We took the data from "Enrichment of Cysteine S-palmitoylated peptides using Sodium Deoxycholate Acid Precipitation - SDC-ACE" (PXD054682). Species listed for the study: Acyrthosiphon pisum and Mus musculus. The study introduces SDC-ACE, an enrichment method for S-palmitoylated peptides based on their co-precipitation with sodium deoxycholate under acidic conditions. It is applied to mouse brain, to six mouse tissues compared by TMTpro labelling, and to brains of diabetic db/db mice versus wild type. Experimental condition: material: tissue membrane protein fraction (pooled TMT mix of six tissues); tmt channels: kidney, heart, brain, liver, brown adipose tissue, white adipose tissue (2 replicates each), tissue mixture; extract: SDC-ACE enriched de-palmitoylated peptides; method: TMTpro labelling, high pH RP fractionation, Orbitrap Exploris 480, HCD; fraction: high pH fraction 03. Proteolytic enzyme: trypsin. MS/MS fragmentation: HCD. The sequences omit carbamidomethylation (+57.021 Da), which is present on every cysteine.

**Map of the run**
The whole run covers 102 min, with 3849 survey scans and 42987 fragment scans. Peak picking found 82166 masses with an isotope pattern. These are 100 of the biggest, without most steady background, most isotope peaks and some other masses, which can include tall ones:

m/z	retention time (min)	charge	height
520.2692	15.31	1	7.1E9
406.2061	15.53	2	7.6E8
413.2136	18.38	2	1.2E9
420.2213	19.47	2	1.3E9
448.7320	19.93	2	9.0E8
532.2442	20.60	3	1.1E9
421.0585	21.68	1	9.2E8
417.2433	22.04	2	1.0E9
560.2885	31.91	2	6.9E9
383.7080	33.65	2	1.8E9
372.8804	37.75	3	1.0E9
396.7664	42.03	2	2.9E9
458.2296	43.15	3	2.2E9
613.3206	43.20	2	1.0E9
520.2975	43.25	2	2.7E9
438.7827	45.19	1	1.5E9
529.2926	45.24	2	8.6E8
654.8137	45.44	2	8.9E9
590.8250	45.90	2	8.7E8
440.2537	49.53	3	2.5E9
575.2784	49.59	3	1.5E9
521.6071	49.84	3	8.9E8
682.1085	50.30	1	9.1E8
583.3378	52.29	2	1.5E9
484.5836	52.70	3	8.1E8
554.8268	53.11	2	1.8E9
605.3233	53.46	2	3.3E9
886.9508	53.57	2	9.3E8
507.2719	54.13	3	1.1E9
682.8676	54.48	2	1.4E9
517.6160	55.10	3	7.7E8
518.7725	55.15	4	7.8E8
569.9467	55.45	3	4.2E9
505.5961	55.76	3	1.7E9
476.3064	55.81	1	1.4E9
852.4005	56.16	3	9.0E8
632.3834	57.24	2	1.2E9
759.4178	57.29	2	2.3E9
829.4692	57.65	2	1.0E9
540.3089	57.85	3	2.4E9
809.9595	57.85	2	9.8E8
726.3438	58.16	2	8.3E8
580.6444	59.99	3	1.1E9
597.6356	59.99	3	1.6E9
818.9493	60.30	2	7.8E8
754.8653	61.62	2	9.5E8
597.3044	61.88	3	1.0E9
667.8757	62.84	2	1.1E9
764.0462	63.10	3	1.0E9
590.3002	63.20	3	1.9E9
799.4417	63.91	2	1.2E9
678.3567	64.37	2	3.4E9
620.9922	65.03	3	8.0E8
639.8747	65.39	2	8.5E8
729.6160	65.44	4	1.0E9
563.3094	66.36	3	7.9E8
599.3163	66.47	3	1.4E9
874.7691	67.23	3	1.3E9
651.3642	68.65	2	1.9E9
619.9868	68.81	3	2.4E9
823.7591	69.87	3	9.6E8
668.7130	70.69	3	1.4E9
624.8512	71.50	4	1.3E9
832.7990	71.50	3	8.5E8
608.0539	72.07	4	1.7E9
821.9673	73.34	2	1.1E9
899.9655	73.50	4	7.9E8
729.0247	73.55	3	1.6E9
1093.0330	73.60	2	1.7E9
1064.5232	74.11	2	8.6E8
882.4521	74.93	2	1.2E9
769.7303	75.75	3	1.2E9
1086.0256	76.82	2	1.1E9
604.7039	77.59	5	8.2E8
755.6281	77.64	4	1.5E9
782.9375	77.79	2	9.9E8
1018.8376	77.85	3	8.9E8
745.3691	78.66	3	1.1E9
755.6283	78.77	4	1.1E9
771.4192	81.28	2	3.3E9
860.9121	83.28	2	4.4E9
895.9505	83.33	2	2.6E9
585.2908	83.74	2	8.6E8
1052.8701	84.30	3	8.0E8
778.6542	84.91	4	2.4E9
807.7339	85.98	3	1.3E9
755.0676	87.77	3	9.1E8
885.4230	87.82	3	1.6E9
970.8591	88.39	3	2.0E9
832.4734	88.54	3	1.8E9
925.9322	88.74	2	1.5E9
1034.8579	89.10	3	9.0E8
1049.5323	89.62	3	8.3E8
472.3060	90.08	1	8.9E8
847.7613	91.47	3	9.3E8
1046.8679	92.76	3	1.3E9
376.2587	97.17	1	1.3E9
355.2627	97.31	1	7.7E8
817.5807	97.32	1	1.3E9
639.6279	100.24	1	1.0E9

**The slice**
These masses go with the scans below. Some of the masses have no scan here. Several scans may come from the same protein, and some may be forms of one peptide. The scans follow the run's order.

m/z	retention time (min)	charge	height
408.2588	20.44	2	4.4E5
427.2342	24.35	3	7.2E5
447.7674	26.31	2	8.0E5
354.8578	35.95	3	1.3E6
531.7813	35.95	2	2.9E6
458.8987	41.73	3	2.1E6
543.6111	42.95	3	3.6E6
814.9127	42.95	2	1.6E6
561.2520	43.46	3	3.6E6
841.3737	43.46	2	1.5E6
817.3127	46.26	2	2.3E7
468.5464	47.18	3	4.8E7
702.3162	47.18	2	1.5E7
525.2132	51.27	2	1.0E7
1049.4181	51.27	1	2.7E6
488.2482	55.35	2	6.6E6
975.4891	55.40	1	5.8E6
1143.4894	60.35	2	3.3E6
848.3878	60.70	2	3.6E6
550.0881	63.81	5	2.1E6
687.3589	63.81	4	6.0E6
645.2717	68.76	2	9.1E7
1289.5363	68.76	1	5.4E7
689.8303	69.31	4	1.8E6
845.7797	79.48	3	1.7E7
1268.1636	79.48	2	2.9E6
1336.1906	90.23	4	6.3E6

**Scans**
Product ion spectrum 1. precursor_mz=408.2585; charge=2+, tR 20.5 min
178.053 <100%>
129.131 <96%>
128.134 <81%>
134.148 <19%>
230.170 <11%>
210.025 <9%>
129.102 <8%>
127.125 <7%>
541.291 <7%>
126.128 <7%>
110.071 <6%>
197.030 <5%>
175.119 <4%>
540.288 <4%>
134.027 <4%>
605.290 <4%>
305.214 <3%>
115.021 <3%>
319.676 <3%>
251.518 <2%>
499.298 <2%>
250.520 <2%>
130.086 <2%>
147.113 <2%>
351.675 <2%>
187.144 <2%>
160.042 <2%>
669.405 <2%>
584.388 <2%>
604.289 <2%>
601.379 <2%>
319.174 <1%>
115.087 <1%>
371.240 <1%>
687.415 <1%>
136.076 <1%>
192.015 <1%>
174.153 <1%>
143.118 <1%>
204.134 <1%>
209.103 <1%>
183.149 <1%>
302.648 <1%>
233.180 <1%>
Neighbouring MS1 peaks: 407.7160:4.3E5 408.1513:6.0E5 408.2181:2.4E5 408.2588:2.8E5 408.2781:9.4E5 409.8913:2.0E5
Fragment ions:
ion	m/z
y1	147.113
y2	204.134
y5	601.379
b3	371.240
b4	499.298
b6	669.405
y1-H2O	129.102
y1-NH3	130.086
a2	187.144
Candidate peptides:
* TLRQLGK (90%)
From: Carbamoyl-phosphate synthase [ammonia], mitochondrial (Cps1, Q8C196)

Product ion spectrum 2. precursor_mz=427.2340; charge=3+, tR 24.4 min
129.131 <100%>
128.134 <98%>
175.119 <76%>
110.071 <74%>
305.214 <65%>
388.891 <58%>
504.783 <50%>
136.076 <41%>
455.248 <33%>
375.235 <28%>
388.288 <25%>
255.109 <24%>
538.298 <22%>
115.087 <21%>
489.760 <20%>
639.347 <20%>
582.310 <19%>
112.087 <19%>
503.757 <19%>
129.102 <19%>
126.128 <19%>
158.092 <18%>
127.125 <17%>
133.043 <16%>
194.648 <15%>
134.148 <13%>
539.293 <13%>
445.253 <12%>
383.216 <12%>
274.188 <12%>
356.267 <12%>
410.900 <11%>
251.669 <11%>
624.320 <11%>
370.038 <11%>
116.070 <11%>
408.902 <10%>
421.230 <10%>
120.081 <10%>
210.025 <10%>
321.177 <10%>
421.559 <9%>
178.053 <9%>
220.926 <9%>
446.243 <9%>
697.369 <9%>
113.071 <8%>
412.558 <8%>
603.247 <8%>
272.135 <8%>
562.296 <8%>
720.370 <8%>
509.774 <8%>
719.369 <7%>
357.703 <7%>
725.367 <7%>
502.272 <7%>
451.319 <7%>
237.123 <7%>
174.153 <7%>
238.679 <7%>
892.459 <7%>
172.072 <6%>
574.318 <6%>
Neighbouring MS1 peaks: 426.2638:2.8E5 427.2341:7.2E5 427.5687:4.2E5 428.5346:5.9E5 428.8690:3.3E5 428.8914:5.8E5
Fragment ions:
ion	m/z
y1	175.119
y2	274.188
y3	375.235
y4	538.298
y5	639.347
y8²⁺	455.248
y9²⁺	504.783
y10³⁺	388.891
b2	272.135
b6²⁺	321.177
b9²⁺	503.757
y1-NH3	158.092
y8-NH3	892.459
y8-H2O²⁺	446.243
y10-NH3²⁺	574.318
b2-NH3	255.109
b6-NH3	624.320
b7-NH3	725.367
p-H2O³⁺	421.230
p-NH3³⁺	421.559
imm(R-NH3)	112.087
imm(Y)	136.076
Candidate peptides:
* DRVGGRTYTVR (99%)
From: Amine oxidase [flavin-containing] A (Maoa, Q64133)

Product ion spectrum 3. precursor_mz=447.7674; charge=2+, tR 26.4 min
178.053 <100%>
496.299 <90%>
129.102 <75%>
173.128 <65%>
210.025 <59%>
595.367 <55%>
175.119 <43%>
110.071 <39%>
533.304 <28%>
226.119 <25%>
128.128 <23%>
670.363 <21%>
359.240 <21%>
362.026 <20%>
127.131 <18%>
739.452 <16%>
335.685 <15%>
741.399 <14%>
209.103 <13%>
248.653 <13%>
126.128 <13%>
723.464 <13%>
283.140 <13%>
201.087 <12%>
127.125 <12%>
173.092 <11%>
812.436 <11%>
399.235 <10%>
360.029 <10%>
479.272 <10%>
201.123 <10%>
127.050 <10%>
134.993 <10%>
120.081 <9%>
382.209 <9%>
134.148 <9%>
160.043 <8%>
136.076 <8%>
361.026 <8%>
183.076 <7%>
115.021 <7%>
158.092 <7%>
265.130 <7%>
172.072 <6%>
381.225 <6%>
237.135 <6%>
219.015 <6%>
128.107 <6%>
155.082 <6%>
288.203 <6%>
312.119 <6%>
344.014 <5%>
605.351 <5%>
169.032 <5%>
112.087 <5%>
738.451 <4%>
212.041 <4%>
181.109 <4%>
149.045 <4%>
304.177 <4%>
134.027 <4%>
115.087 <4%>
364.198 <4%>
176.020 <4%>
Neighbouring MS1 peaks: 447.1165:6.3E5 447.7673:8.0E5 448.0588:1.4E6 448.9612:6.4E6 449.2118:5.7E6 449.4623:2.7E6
Fragment ions:
ion	m/z
y1	175.119
y2	288.203
y3	359.240
y4	496.299
y4²⁺	248.653
y5	595.367
y6	723.464
b2	172.072
b4	399.235
y1-NH3	158.092
y4-NH3	479.272
b3-NH3	283.140
b4-H2O	381.225
b4-NH3	382.209
imm(H)	110.071
imm(R-NH3)	112.087
Candidate peptides:
* GNKVHAIR (99%)
From: 2,4-dienoyl-CoA reductase [(3E)-enoyl-CoA-producing], mitochondrial (Decr1, Q9CQ62)

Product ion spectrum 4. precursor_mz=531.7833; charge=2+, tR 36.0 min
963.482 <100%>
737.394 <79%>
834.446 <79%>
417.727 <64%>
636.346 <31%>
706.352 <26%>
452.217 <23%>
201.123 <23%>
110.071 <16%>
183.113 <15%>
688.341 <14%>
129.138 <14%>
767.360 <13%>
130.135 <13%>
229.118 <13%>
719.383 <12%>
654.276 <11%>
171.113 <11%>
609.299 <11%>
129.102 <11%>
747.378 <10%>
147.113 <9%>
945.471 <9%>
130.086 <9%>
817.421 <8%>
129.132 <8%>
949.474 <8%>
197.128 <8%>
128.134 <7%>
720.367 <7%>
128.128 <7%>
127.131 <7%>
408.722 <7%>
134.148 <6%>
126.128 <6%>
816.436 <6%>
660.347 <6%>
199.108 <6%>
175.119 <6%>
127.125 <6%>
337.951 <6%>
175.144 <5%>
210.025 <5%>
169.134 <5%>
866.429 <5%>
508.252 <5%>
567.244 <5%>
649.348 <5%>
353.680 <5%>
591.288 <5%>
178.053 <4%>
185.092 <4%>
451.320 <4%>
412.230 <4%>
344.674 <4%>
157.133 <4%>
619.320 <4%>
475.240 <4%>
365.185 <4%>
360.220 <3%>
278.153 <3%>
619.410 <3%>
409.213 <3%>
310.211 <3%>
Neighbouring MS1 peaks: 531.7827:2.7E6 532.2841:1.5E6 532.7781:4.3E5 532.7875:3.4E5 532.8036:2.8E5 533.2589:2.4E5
Fragment ions:
ion	m/z
y1	147.113
y5	636.346
y6	737.394
y7	834.446
y7²⁺	417.727
y8	949.474
y8²⁺	475.240
b2	229.118
y1-H2O	129.102
y1-NH3	130.086
y5-NH3	619.320
y6-H2O	719.383
y6-NH3	720.367
y7-H2O	816.436
y7-NH3	817.421
y7-H2O²⁺	408.722
a2	201.123
internal PT-CO	171.113
internal PT	199.108
internal PTGR	412.230
internal PTGRFE	688.341
Candidate peptides:
* LDPTGRFEK (99%)
From: 2,4-dienoyl-CoA reductase [(3E)-enoyl-CoA-producing], mitochondrial (Decr1, Q9CQ62)

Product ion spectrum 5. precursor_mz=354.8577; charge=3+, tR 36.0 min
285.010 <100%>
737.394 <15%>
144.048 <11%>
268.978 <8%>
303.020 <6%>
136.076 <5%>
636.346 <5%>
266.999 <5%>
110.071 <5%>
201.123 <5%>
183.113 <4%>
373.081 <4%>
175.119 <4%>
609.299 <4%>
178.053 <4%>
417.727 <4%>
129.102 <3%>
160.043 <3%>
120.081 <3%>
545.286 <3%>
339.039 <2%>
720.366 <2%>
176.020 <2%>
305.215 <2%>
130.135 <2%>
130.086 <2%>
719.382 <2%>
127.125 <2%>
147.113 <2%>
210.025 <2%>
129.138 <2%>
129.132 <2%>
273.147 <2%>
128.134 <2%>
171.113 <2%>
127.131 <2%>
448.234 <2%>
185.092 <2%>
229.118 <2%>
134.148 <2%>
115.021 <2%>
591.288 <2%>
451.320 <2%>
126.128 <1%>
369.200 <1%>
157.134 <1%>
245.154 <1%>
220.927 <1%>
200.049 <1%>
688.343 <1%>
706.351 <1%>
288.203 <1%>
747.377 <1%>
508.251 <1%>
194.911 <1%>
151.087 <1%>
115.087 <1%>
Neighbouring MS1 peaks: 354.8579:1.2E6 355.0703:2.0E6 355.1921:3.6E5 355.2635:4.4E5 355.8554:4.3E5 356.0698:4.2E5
The same neutral mass as scan 4, in a different charge state and at about the same time. Shared peaks include that scan's b2, y1, y5, y6 and y7²⁺.
Fragment ions:
ion	m/z
y1	147.113
y5	636.346
y6	737.394
y6²⁺	369.200
y7²⁺	417.727
b2	229.118
y1-H2O	129.102
y1-NH3	130.086
y6-H2O	719.382
y6-NH3	720.366
a2	201.123
imm(F)	120.081
Candidate peptides:
* LDPTGRFEK (99%)
From: 2,4-dienoyl-CoA reductase [(3E)-enoyl-CoA-producing], mitochondrial (Decr1, Q9CQ62)

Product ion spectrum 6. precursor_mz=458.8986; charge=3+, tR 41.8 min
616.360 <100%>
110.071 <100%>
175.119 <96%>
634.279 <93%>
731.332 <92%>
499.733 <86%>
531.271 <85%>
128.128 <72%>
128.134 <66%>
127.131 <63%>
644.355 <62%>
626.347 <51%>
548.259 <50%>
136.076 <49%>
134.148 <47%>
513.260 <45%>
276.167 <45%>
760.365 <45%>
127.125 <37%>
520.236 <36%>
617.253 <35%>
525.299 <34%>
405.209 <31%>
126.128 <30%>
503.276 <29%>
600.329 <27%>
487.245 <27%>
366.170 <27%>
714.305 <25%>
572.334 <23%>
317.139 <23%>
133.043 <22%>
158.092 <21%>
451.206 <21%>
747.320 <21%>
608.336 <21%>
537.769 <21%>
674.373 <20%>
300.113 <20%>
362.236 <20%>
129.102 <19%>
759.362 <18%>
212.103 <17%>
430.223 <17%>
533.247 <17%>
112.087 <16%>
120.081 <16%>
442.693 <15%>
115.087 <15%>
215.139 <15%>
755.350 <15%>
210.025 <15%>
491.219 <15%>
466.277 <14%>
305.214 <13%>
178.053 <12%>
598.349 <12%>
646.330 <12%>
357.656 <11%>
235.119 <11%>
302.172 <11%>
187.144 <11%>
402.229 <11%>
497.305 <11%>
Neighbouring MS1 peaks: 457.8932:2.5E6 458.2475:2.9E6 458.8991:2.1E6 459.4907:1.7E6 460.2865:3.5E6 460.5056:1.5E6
Fragment ions:
ion	m/z
y1	175.119
y2	276.167
y3	405.209
y4	520.236
y5	634.279
y6	731.332
y6²⁺	366.170
b2	317.139
b3	430.223
b4	531.271
b5	644.355
y1-NH3	158.092
y5-NH3	617.253
y6-NH3	714.305
y6-NH3²⁺	357.656
b2-NH3	300.113
b4-H2O	513.260
b5-H2O	626.347
a1	133.043
a3	402.229
a4	503.276
a5	616.360
imm(R-NH3)	112.087
Candidate peptides:
* CRITLPNDETR (99%)
From: Ubiquitin conjugation factor E4 B (Ube4b, Q9ES00)

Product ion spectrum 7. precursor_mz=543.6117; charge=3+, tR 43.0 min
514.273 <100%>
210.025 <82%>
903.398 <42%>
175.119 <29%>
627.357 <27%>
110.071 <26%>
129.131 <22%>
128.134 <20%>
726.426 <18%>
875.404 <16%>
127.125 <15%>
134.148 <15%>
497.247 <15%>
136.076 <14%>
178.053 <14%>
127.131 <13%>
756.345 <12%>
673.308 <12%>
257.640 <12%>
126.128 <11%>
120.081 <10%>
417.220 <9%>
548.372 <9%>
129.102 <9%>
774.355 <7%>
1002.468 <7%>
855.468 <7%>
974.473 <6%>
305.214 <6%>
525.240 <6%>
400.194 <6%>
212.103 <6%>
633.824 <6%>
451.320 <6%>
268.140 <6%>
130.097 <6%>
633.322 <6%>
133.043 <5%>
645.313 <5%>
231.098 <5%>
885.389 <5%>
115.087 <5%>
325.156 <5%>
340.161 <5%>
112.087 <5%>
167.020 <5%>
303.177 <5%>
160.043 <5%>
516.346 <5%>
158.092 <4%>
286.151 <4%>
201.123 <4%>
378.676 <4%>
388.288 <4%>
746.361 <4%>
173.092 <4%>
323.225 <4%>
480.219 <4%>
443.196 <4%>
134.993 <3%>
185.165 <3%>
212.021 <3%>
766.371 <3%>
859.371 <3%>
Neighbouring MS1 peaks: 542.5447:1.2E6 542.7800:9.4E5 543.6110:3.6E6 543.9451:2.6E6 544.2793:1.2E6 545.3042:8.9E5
Fragment ions:
ion	m/z
y1	175.119
y2	303.177
y3	417.220
y4	514.273
y4²⁺	257.640
y5	627.357
y6	726.426
y7	855.468
b6	673.308
b7	774.355
b8	903.398
b9	1002.468
y1-NH3	158.092
y2-NH3	286.151
y3-NH3	400.194
y4-NH3	497.247
b2-NH3	268.140
b5-NH3	525.240
b7-H2O	756.345
b7-H2O²⁺	378.676
b8-H2O	885.389
b8-H2O²⁺	443.196
a6	645.313
a7	746.361
a8	875.404
a9	974.473
internal PN	212.103
internal TE	231.098
internal PNQ	340.161
imm(R-NH3)	112.087
Candidate peptides:
* QRAGEMTEVLPNQR (99%)
From: SEC14-like protein 2 (Sec14l2, Q99J08)

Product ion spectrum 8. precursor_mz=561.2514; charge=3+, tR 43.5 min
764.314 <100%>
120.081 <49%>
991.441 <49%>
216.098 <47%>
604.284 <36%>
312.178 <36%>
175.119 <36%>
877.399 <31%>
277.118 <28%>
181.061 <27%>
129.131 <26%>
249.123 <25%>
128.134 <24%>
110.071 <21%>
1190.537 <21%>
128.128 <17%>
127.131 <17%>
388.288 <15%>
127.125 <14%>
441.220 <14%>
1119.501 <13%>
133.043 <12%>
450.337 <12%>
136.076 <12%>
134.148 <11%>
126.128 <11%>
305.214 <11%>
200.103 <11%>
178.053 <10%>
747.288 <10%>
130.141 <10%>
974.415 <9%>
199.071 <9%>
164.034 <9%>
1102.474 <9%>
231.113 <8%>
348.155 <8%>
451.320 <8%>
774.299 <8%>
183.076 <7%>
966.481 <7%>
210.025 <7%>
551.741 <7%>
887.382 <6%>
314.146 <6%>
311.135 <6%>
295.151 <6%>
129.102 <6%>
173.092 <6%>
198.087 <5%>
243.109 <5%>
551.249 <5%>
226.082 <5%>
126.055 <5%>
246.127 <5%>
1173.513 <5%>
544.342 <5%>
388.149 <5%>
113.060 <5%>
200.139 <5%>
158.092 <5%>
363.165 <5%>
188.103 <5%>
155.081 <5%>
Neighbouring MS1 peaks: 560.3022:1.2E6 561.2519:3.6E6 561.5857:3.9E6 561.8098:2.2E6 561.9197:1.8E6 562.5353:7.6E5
Fragment ions:
ion	m/z
y1	175.119
y2	312.178
y3	441.220
y4	604.284
y5	764.314
y6	877.399
y7	991.441
y8	1119.501
y9	1190.537
b2	216.098
b3	363.165
y1-NH3	158.092
y2-NH3	295.151
y5-NH3	747.288
y7-NH3	974.415
y8-NH3	1102.474
y8-H2O²⁺	551.249
y8-NH3²⁺	551.741
y9-NH3	1173.513
b2-H2O	198.087
b2-NH3	199.071
a2	188.103
internal AQ	200.103
internal QN	243.109
internal FE-CO	249.123
internal FE	277.118
internal AQN	314.146
internal FEA	348.155
imm(H)	110.071
imm(F)	120.081
imm(C(cam))	133.043
imm(Y)	136.076
Candidate peptides:
* SQFEAQNICYEHR (99%)
From: a variant or close relative of Isocitrate dehydrogenase [NADP] cytoplasmic (Idh1, O88844)

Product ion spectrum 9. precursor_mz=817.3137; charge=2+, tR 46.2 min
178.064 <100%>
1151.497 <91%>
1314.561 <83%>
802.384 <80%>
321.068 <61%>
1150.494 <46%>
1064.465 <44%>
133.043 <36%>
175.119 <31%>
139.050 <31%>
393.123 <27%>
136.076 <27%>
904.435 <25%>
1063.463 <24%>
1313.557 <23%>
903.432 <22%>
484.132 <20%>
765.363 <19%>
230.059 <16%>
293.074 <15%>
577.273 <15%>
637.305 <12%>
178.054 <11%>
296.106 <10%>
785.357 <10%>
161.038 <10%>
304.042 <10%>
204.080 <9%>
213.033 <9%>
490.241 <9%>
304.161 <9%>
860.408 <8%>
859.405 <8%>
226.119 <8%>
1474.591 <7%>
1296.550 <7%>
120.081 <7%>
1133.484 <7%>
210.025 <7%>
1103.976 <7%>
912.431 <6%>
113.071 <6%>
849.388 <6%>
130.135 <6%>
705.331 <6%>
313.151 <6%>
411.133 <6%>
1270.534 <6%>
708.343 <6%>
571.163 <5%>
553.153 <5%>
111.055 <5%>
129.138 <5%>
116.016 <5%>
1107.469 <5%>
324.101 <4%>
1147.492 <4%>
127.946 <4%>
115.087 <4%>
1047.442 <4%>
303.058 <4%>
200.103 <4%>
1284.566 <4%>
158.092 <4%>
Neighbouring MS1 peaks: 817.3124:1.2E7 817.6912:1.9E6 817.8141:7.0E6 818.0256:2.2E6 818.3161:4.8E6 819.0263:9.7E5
Fragment ions:
ion	m/z
y1	175.119
y2	304.161
y3	490.241
y4	577.273
y5	705.331
y6	802.384
y7	903.432
y8	1063.463
y9	1150.494
y10	1313.557
b2	321.068
b3	484.132
b4	571.163
y1-NH3	158.092
y6-NH3	785.357
b2-H2O	303.058
b4-H2O	553.153
a1	133.043
a2	293.074
internal PQ	226.119
internal CY-CO	296.106
internal PQS	313.151
internal CY	324.101
internal CYS-H2O	393.123
internal CYS	411.133
imm(Y)	136.076
y7 iso1	904.435
Candidate peptides:
* CCYSCTPQSWER (99%)
From: Glycerol-3-phosphate acyltransferase 1, mitochondrial (Gpam, Q61586)

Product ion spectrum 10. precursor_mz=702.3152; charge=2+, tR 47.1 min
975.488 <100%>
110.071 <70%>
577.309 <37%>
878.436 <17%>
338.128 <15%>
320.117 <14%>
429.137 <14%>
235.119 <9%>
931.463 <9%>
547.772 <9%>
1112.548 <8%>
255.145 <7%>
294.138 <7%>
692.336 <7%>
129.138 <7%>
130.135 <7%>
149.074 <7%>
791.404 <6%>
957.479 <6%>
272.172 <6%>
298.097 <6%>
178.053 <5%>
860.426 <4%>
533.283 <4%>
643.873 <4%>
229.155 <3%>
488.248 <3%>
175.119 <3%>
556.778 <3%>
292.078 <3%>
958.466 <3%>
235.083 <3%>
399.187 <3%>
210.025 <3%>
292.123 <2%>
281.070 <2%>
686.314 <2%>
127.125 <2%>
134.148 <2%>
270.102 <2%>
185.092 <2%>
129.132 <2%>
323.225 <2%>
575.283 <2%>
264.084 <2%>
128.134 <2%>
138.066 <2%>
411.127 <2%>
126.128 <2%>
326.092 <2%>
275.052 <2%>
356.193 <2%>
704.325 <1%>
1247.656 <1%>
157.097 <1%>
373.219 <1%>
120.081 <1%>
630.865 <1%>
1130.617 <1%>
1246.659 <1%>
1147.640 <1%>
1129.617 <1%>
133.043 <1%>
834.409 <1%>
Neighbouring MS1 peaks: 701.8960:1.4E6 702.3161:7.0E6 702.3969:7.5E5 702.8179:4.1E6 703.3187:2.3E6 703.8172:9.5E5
Fragment ions:
ion	m/z
y1	175.119
y2	272.172
y3	373.219
y5	577.309
y6	692.336
y7	791.404
y8	878.436
y9	975.488
y9²⁺	488.248
y10	1112.548
y10²⁺	556.778
b2	292.078
b3	429.137
y2-NH3	255.145
y3-NH3	356.193
y8-H2O	860.426
y9-H2O	957.479
y9-NH3	958.466
y10-H2O²⁺	547.772
b3-H2O	411.127
a2	264.084
internal PS-CO	157.097
internal PS	185.092
internal HP	235.119
internal CH-CO	270.102
internal CH	298.097
internal PSVD	399.187
imm(H)	110.071
imm(F)	120.081
imm(C(cam))	133.043
Candidate peptides:
* MCHPSVDGFTPR (99%)
From: Carbamoyl-phosphate synthase [ammonia], mitochondrial (Cps1, Q8C196)

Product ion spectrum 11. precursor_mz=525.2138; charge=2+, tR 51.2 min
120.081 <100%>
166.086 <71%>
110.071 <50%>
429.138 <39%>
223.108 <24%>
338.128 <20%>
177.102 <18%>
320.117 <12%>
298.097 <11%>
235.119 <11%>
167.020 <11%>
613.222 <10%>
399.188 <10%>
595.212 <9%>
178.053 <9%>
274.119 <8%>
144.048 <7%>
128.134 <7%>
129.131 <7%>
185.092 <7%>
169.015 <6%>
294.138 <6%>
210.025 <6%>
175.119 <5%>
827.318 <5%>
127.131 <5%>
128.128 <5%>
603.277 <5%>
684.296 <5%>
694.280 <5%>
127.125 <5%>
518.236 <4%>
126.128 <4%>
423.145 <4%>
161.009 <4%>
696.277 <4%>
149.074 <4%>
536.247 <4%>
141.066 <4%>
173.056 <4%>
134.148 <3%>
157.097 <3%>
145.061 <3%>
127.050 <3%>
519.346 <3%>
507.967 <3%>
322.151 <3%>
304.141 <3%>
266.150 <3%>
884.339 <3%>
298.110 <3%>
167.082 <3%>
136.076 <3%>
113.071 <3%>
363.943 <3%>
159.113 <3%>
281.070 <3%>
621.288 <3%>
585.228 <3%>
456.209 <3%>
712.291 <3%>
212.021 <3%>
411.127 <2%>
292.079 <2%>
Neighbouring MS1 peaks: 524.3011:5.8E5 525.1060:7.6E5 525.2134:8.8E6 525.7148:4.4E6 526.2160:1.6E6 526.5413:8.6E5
Compared with scan 10, this peptide measures about 354.20 Da lighter. Shared peaks include that scan's b2 and b3. Shifted by that mass: scan 10's y5 to 223.108 (y2 here), y9 to 621.288 (y6 here).
Fragment ions:
ion	m/z
y1	166.086
y2	223.108
y6	621.288
b2	292.079
b3	429.138
b5	613.222
b6	712.291
b7	827.318
b8	884.339
y6-H2O	603.277
b3-H2O	411.127
b5-H2O	595.212
b5-H2O²⁺	298.110
b6-H2O	694.280
a5	585.228
a6	684.296
internal DG-CO	145.061
internal PS-CO	157.097
internal PS-H2O	167.082
internal DG	173.056
internal PS	185.092
internal HP	235.119
internal CH	298.097
internal HPS-H2O	304.141
internal HPS	322.151
internal PSVD	399.188
internal PSVDG	456.209
imm(H)	110.071
imm(F)	120.081
Candidate peptides:
* MCHPSVDGF (99%)
From: Carbamoyl-phosphate synthase [ammonia], mitochondrial (Cps1, Q8C196)

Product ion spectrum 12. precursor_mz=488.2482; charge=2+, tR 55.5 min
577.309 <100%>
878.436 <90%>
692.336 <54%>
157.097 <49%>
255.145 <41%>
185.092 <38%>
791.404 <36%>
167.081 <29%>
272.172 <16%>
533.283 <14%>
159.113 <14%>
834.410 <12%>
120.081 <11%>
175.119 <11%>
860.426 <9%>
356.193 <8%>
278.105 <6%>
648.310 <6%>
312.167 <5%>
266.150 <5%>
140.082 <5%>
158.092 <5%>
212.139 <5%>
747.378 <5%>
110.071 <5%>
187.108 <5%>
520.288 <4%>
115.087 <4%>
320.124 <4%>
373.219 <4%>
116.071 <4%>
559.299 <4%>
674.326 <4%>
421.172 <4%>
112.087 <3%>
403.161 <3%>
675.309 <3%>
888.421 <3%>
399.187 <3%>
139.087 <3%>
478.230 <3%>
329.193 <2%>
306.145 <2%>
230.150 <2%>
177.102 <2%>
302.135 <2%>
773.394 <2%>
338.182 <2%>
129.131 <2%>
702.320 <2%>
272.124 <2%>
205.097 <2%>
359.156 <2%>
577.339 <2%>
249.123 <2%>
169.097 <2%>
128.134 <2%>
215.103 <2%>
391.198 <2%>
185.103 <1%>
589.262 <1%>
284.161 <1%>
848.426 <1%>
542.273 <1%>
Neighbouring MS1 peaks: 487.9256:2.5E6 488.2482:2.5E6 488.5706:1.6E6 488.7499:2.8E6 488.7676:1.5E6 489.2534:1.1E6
Compared with scan 10, the neutral mass is about 428.13 Da lighter. The peaks in common include scan 10's y1, y2, y3, y5, y6, y7 and y8.
Fragment ions:
ion	m/z
y1	175.119
y2	272.172
y3	373.219
y4	520.288
y5	577.309
y6	692.336
y7	791.404
y8	878.436
b2	185.092
b3	284.161
b4	399.187
y1-NH3	158.092
y2-NH3	255.145
y3-NH3	356.193
y5-H2O	559.299
y6-H2O	674.326
y6-NH3	675.309
y7-H2O	773.394
y8-H2O	860.426
b2-H2O	167.081
b3-H2O	266.150
a2	157.097
internal SV-CO	159.113
internal SV-H2O	169.097
internal GF-CO	177.102
internal SV	187.108
internal GF	205.097
internal VD	215.103
internal FT	249.123
internal VDG	272.124
internal SVD	302.135
internal GFT	306.145
internal DGF	320.124
internal SVDG	359.156
internal DGFT	421.172
imm(R-NH3)	112.087
imm(F)	120.081
Candidate peptides:
* PSVDGFTPR (99%)
From: Carbamoyl-phosphate synthase [ammonia], mitochondrial (Cps1, Q8C196)

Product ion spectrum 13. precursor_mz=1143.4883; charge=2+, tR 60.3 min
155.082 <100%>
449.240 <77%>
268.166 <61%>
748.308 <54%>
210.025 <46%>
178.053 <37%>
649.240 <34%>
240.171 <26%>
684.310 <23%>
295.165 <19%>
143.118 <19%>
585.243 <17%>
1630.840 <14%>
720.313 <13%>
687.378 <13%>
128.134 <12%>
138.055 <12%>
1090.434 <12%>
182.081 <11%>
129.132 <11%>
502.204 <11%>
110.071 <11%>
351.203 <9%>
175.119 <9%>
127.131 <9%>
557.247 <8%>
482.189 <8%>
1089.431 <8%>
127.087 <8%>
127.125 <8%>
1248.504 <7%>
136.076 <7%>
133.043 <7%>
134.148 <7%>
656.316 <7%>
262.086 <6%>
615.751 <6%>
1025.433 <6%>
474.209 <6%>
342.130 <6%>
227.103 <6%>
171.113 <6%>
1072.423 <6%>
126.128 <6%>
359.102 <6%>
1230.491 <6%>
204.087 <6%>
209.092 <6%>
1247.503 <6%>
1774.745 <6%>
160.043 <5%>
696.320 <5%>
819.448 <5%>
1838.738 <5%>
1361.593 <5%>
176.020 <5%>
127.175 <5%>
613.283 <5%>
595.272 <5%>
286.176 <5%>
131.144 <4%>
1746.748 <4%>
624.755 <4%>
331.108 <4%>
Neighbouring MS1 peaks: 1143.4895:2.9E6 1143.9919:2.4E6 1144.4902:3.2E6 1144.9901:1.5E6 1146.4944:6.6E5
Fragment ions:
ion	m/z
y1	182.081
y2	295.165
y4	449.240
b4	502.204
b5	649.240
b6	748.308
b9	1089.431
b11	1247.503
b5-CH4SO	585.243
b6-CH4SO	684.310
b9-CH4SO	1025.433
a4	474.209
a6	720.313
internal PGI	268.166
internal PED	342.130
internal PEDGTL	613.283
imm(H)	110.071
imm(C(cam))	133.043
imm(Y)	136.076
b11 iso1	1248.504
Candidate peptides:
* YNSHM[Oxidation]VPEDGTLTCSEPGIY (90%)
From: SEC14-like protein 2 (Sec14l2, Q99J08)

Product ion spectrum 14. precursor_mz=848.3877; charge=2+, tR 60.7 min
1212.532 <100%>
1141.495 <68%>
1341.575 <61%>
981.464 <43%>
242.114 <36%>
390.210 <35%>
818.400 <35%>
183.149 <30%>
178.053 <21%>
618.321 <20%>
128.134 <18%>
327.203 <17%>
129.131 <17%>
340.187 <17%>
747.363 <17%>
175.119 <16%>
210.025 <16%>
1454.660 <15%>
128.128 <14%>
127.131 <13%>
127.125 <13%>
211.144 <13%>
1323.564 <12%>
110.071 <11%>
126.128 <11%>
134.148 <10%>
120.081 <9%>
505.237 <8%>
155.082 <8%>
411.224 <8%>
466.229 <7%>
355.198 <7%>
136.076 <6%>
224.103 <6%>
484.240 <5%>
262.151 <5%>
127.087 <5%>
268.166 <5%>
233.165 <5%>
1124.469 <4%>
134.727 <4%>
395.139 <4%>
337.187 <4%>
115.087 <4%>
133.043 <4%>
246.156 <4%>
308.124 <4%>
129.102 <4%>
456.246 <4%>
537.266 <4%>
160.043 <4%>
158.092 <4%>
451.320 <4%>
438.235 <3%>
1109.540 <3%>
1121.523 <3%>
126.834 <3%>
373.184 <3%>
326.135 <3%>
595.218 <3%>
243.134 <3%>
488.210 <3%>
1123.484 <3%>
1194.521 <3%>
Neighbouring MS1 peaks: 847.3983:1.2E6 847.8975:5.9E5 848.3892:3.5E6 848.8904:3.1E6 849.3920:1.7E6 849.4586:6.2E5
Fragment ions:
ion	m/z
y1	175.119
y2	262.151
y3	390.210
y4	505.237
y5	618.321
y6	747.363
y7	818.400
y8	981.464
y9	1141.495
y10	1212.532
y11	1341.575
y12	1454.660
b3	242.114
b4	355.198
b5	484.240
y1-NH3	158.092
y3-NH3	373.184
y4-NH3	488.210
y9-H2O	1123.484
y9-NH3	1124.469
y10-H2O	1194.521
y11-H2O	1323.564
b3-H2O	224.103
b4-H2O	337.187
b5-H2O	466.229
b6-H2O	537.266
a4	327.203
a5	456.246
internal GP-CO	127.087
internal GP	155.082
internal PL-CO	183.149
internal PL	211.144
internal LE	243.134
internal GPL	268.166
internal PLE	340.187
internal ACY	395.139
internal PLEA	411.224
imm(C(cam))	133.043
imm(Y)	136.076
Candidate peptides:
* SGPLEACYAELDQSR (99%)
From: Myotubularin-related protein 10 (Mtmr10, Q7TPM9)

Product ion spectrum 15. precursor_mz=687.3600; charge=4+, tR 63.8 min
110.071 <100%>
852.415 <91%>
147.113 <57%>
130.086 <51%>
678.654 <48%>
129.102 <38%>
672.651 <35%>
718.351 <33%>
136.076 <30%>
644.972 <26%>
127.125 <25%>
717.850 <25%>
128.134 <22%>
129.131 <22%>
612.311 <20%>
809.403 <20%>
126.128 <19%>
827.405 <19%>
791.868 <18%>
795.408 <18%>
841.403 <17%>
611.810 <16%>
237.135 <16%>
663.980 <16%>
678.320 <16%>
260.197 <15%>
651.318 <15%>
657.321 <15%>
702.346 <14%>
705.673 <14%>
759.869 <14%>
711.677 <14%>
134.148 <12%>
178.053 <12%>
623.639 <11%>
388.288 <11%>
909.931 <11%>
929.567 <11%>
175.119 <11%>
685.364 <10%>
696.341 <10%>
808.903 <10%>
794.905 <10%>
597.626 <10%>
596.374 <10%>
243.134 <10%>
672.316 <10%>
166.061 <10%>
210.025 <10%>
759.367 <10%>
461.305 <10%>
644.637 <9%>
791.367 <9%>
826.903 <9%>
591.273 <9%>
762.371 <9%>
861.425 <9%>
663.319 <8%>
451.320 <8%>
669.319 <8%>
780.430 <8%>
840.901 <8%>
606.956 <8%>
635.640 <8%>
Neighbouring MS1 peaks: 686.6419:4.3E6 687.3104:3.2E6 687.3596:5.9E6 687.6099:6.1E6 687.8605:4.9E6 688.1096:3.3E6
Fragment ions:
ion	m/z
y1	147.113
y2	260.197
y8	929.567
b2	237.135
b7	852.415
b10²⁺	611.810
b12²⁺	717.850
b13²⁺	791.367
b14²⁺	840.901
b16³⁺	644.637
b17³⁺	678.320
y1-H2O	129.102
y1-NH3	130.086
imm(H)	110.071
b10²⁺ iso1	612.311
b12²⁺ iso1	718.351
Candidate peptides:
* VHAIRCDVRDPDM[Oxidation]VHNTVLELIK (99%)
From: 2,4-dienoyl-CoA reductase [(3E)-enoyl-CoA-producing], mitochondrial (Decr1, Q9CQ62)

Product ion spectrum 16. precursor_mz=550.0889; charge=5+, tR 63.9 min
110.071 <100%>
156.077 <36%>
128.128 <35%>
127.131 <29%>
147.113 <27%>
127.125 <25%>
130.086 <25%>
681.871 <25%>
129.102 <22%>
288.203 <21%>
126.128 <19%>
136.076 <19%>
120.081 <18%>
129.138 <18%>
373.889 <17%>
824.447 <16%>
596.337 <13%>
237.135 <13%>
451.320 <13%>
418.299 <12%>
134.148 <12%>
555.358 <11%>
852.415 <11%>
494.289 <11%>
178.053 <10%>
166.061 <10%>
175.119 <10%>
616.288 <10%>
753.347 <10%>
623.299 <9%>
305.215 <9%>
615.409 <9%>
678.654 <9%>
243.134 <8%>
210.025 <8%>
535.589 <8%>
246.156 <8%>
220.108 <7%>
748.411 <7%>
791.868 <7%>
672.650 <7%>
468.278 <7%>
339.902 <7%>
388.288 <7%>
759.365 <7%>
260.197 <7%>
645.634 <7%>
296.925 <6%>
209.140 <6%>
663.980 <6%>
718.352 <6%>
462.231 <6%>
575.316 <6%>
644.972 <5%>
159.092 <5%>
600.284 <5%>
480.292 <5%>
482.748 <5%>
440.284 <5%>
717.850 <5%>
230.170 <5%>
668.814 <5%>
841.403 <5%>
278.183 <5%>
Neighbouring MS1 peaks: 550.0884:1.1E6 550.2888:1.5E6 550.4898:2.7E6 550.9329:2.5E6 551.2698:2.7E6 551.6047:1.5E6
The same neutral mass as scan 15, in a different charge state and at about the same time. The peaks in common include that scan's b2, b7, b12²⁺, y1 and y2.
Fragment ions:
ion	m/z
y1	147.113
y2	260.197
y5	615.409
b2	237.135
b7	852.415
b12²⁺	717.850
y1-H2O	129.102
y1-NH3	130.086
a2	209.140
imm(H)	110.071
b12²⁺ iso1	718.352
Candidate peptides:
* VHAIRCDVRDPDM[Oxidation]VHNTVLELIK (90%)
From: 2,4-dienoyl-CoA reductase [(3E)-enoyl-CoA-producing], mitochondrial (Decr1, Q9CQ62)

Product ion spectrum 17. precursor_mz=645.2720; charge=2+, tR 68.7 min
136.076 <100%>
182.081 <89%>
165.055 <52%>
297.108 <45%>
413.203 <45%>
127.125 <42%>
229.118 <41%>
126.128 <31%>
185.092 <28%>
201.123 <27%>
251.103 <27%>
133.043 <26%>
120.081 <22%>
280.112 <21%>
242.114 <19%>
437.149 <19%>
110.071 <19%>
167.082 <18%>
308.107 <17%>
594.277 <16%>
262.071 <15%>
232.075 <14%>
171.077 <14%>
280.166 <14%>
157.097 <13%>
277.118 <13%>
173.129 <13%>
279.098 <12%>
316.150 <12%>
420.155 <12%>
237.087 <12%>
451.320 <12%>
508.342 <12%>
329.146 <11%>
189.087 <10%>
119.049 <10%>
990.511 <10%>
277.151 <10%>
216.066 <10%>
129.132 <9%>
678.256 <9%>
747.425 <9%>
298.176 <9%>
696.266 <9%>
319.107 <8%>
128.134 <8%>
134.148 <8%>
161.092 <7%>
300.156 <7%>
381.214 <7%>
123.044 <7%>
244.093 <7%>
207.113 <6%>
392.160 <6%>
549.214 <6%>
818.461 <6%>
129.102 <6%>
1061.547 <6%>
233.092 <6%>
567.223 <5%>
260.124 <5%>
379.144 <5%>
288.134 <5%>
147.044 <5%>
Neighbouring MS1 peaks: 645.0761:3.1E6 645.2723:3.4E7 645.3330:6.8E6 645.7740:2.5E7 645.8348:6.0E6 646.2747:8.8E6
Fragment ions:
ion	m/z
y1	182.081
y2	297.108
y5	594.277
b2	189.087
b3	260.124
b4	420.155
b5	567.223
b6	696.266
y2-H2O	279.098
b2-H2O	171.077
b3-H2O	242.114
b5-H2O	549.214
b6-H2O	678.256
a2	161.092
a4	392.160
internal PSL-H2O	280.166
internal PSL	298.176
internal SLD	316.150
internal SAC	319.107
internal ACF	379.144
internal PSLD	413.203
internal CFE	437.149
imm(F)	120.081
imm(C(cam))	133.043
imm(Y)	136.076
Candidate peptides:
* TSACFEPSLDY (99%)
From: Carbamoyl-phosphate synthase [ammonia], mitochondrial (Cps1, Q8C196)

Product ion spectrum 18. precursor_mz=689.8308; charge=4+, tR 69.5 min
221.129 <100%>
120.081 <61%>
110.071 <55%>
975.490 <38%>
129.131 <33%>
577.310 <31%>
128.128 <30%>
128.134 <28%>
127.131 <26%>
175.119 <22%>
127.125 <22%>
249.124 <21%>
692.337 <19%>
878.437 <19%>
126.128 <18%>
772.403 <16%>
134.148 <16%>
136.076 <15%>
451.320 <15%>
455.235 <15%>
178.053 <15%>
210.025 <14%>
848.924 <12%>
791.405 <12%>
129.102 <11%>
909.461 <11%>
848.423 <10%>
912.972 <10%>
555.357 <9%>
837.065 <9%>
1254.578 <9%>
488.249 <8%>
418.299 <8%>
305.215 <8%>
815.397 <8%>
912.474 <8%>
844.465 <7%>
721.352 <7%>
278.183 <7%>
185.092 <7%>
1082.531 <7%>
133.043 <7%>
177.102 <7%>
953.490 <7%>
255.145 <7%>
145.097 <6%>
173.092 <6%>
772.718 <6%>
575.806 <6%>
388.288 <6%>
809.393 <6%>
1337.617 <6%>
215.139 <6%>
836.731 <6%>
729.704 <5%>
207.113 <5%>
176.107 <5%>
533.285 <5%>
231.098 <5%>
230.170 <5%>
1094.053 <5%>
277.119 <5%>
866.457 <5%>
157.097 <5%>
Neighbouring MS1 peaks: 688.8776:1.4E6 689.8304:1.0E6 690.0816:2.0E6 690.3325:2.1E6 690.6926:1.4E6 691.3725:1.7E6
Relative to scan 10, this peptide measures about 1352.68 Da heavier. Recurring here: that scan's y1, y5, y6, y7, y8, y9 and y9²⁺.
Fragment ions:
ion	m/z
y1	175.119
y5	577.310
y6	692.337
y7	791.405
y8	878.437
y9	975.490
y9²⁺	488.249
y21³⁺	836.731
b2	249.124
y2-NH3	255.145
a2	221.129
internal PS-CO	157.097
internal PS	185.092
internal FE	277.119
imm(H)	110.071
imm(F)	120.081
imm(C(cam))	133.043
y21³⁺ iso1	837.065
Candidate peptides:
* TFEESFQKALRM[Oxidation]CHPSVDGFTPR (90%)
From: Carbamoyl-phosphate synthase [ammonia], mitochondrial (Cps1, Q8C196)

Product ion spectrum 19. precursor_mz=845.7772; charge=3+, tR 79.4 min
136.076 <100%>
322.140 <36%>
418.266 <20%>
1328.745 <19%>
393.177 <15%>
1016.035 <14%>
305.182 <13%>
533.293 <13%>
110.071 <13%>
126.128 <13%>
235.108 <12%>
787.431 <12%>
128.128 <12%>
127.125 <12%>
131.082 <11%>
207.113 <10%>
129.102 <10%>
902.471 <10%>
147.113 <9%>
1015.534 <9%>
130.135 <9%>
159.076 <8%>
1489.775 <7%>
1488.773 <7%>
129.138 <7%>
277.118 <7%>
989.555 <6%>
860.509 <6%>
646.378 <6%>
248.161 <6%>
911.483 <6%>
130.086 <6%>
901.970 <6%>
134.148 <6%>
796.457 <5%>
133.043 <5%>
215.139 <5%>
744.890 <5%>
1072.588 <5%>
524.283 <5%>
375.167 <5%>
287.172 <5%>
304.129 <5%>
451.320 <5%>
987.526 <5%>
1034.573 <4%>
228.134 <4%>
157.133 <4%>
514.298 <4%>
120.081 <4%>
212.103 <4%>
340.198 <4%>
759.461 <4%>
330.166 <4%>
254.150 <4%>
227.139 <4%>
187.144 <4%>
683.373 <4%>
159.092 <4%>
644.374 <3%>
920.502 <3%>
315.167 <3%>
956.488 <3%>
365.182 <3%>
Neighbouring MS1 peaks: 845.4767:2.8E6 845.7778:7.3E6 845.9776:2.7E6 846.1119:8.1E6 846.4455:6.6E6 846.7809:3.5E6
Fragment ions:
ion	m/z
y1	147.113
y2	248.161
y3	305.182
y4	418.266
y5	533.293
y6	646.378
y7	759.461
y8	860.509
y9	989.555
y12	1328.745
y13	1488.773
y13²⁺	744.890
y17²⁺	901.970
y20²⁺	1015.534
b2	159.076
b3	322.140
b4	393.177
y1-H2O	129.102
y1-NH3	130.086
y3-H2O	287.172
b3-H2O	304.129
b4-H2O	375.167
a2	131.082
a4	365.182
internal TL-CO	187.144
internal AY-CO	207.113
internal PN	212.103
internal TL	215.139
internal LGG	228.134
internal AY	235.108
internal GLGS	315.167
internal PNK	340.198
internal PNKETL	683.373
imm(C(cam))	133.043
imm(Y)	136.076
y17²⁺ iso1	902.471
y20²⁺ iso1	1016.035
y13 iso1	1489.775
Candidate peptides:
* SAYALGGLGSGICPNKETLIDLGTK (99%)
From: Carbamoyl-phosphate synthase [ammonia], mitochondrial (Cps1, Q8C196)

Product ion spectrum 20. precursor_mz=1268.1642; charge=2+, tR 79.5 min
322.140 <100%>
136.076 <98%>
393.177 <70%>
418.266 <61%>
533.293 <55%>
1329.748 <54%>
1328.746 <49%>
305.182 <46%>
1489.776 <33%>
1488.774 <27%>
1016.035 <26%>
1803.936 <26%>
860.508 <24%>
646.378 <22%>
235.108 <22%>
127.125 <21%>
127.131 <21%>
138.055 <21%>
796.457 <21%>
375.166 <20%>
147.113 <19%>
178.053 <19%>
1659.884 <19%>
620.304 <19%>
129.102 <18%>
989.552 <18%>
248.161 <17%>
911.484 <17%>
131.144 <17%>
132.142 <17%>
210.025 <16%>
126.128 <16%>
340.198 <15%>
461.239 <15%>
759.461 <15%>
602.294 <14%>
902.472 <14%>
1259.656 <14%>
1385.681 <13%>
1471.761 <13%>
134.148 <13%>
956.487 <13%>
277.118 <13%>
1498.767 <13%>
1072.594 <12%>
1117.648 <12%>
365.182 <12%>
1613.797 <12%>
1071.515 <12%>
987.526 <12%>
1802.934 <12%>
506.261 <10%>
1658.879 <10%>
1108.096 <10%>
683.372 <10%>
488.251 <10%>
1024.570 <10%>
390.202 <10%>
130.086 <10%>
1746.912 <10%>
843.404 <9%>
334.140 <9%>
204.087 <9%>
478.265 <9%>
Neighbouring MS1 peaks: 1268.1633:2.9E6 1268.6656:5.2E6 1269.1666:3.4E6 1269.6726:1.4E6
The same neutral mass as scan 19, in a different charge state and at about the same time. Recurring here: that scan's y4, y5, y6, y7, y8, y9, y12 and y13.
Fragment ions:
ion	m/z
y1	147.113
y2	248.161
y3	305.182
y4	418.266
y5	533.293
y6	646.378
y7	759.461
y8	860.508
y9	989.552
y10	1117.648
y12	1328.746
y13	1488.774
y15	1658.879
y17	1802.934
b3	322.140
b4	393.177
b5	506.261
b7	620.304
y1-H2O	129.102
y1-NH3	130.086
b4-H2O	375.166
b5-H2O	488.251
b7-H2O	602.294
a4	365.182
a5	478.265
p-NH3²⁺	1259.656
internal AY	235.108
internal PNK	340.198
internal PNKETL	683.372
imm(Y)	136.076
y12 iso1	1329.748
y13 iso1	1489.776
y15 iso1	1659.884
Candidate peptides:
* SAYALGGLGSGICPNKETLIDLGTK (99%)
From: Carbamoyl-phosphate synthase [ammonia], mitochondrial (Cps1, Q8C196)

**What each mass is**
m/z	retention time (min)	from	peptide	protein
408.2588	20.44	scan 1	TLRQLGK	Cps1
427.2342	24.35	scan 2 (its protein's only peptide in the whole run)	DRVGGRTYTVR	Maoa (rests on one peptide)
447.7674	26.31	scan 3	GNKVHAIR	Decr1
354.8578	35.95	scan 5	LDPTGRFEK	Decr1
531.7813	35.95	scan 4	LDPTGRFEK	Decr1
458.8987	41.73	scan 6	CRITLPNDETR	Ube4b
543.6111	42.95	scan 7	QRAGEMTEVLPNQR	Sec14l2
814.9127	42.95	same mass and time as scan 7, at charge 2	QRAGEMTEVLPNQR	Sec14l2
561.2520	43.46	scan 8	SQFEAQNICYEHR	a variant or close relative of Idh1
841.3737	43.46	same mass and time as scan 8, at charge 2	SQFEAQNICYEHR	a variant or close relative of Idh1
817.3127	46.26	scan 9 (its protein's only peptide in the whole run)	CCYSCTPQSWER	Gpam (rests on one peptide)
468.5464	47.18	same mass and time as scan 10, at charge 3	MCHPSVDGFTPR	Cps1
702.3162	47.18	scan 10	MCHPSVDGFTPR	Cps1
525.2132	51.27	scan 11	MCHPSVDGF	Cps1
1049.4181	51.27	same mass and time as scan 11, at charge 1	MCHPSVDGF	Cps1
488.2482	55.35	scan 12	PSVDGFTPR	Cps1
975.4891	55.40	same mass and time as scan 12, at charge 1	PSVDGFTPR	Cps1
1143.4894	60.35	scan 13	YNSHM[Oxidation]VPEDGTLTCSEPGIY	Sec14l2
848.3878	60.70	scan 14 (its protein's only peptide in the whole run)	SGPLEACYAELDQSR	Mtmr10 (rests on one peptide)
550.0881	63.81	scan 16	VHAIRCDVRDPDM[Oxidation]VHNTVLELIK	Decr1
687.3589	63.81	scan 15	VHAIRCDVRDPDM[Oxidation]VHNTVLELIK	Decr1
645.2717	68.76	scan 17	TSACFEPSLDY	Cps1
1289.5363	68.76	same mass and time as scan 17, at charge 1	TSACFEPSLDY	Cps1
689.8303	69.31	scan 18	TFEESFQKALRM[Oxidation]CHPSVDGFTPR	Cps1
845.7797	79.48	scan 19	SAYALGGLGSGICPNKETLIDLGTK	Cps1
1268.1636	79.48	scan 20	SAYALGGLGSGICPNKETLIDLGTK	Cps1
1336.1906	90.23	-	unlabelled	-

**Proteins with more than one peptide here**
- Scans 1, 10, 11, 12, 17, 18, 19 and 20: 7 peptides of Carbamoyl-phosphate synthase [ammonia], mitochondrial (Cps1, Q8C196). These scans cover residues 588-612, 758-768, 804-826 and 1002-1008 of its 1500 residues.
- Scans 3, 4, 5, 15 and 16: 3 peptides of 2,4-dienoyl-CoA reductase [(3E)-enoyl-CoA-producing], mitochondrial (Decr1, Q9CQ62). These scans cover residues 108-133 and 252-260 of its 335 residues.
- Scans 7 and 13: 2 peptides of SEC14-like protein 2 (Sec14l2, Q99J08). These scans cover residues 328-361 of its 403 residues.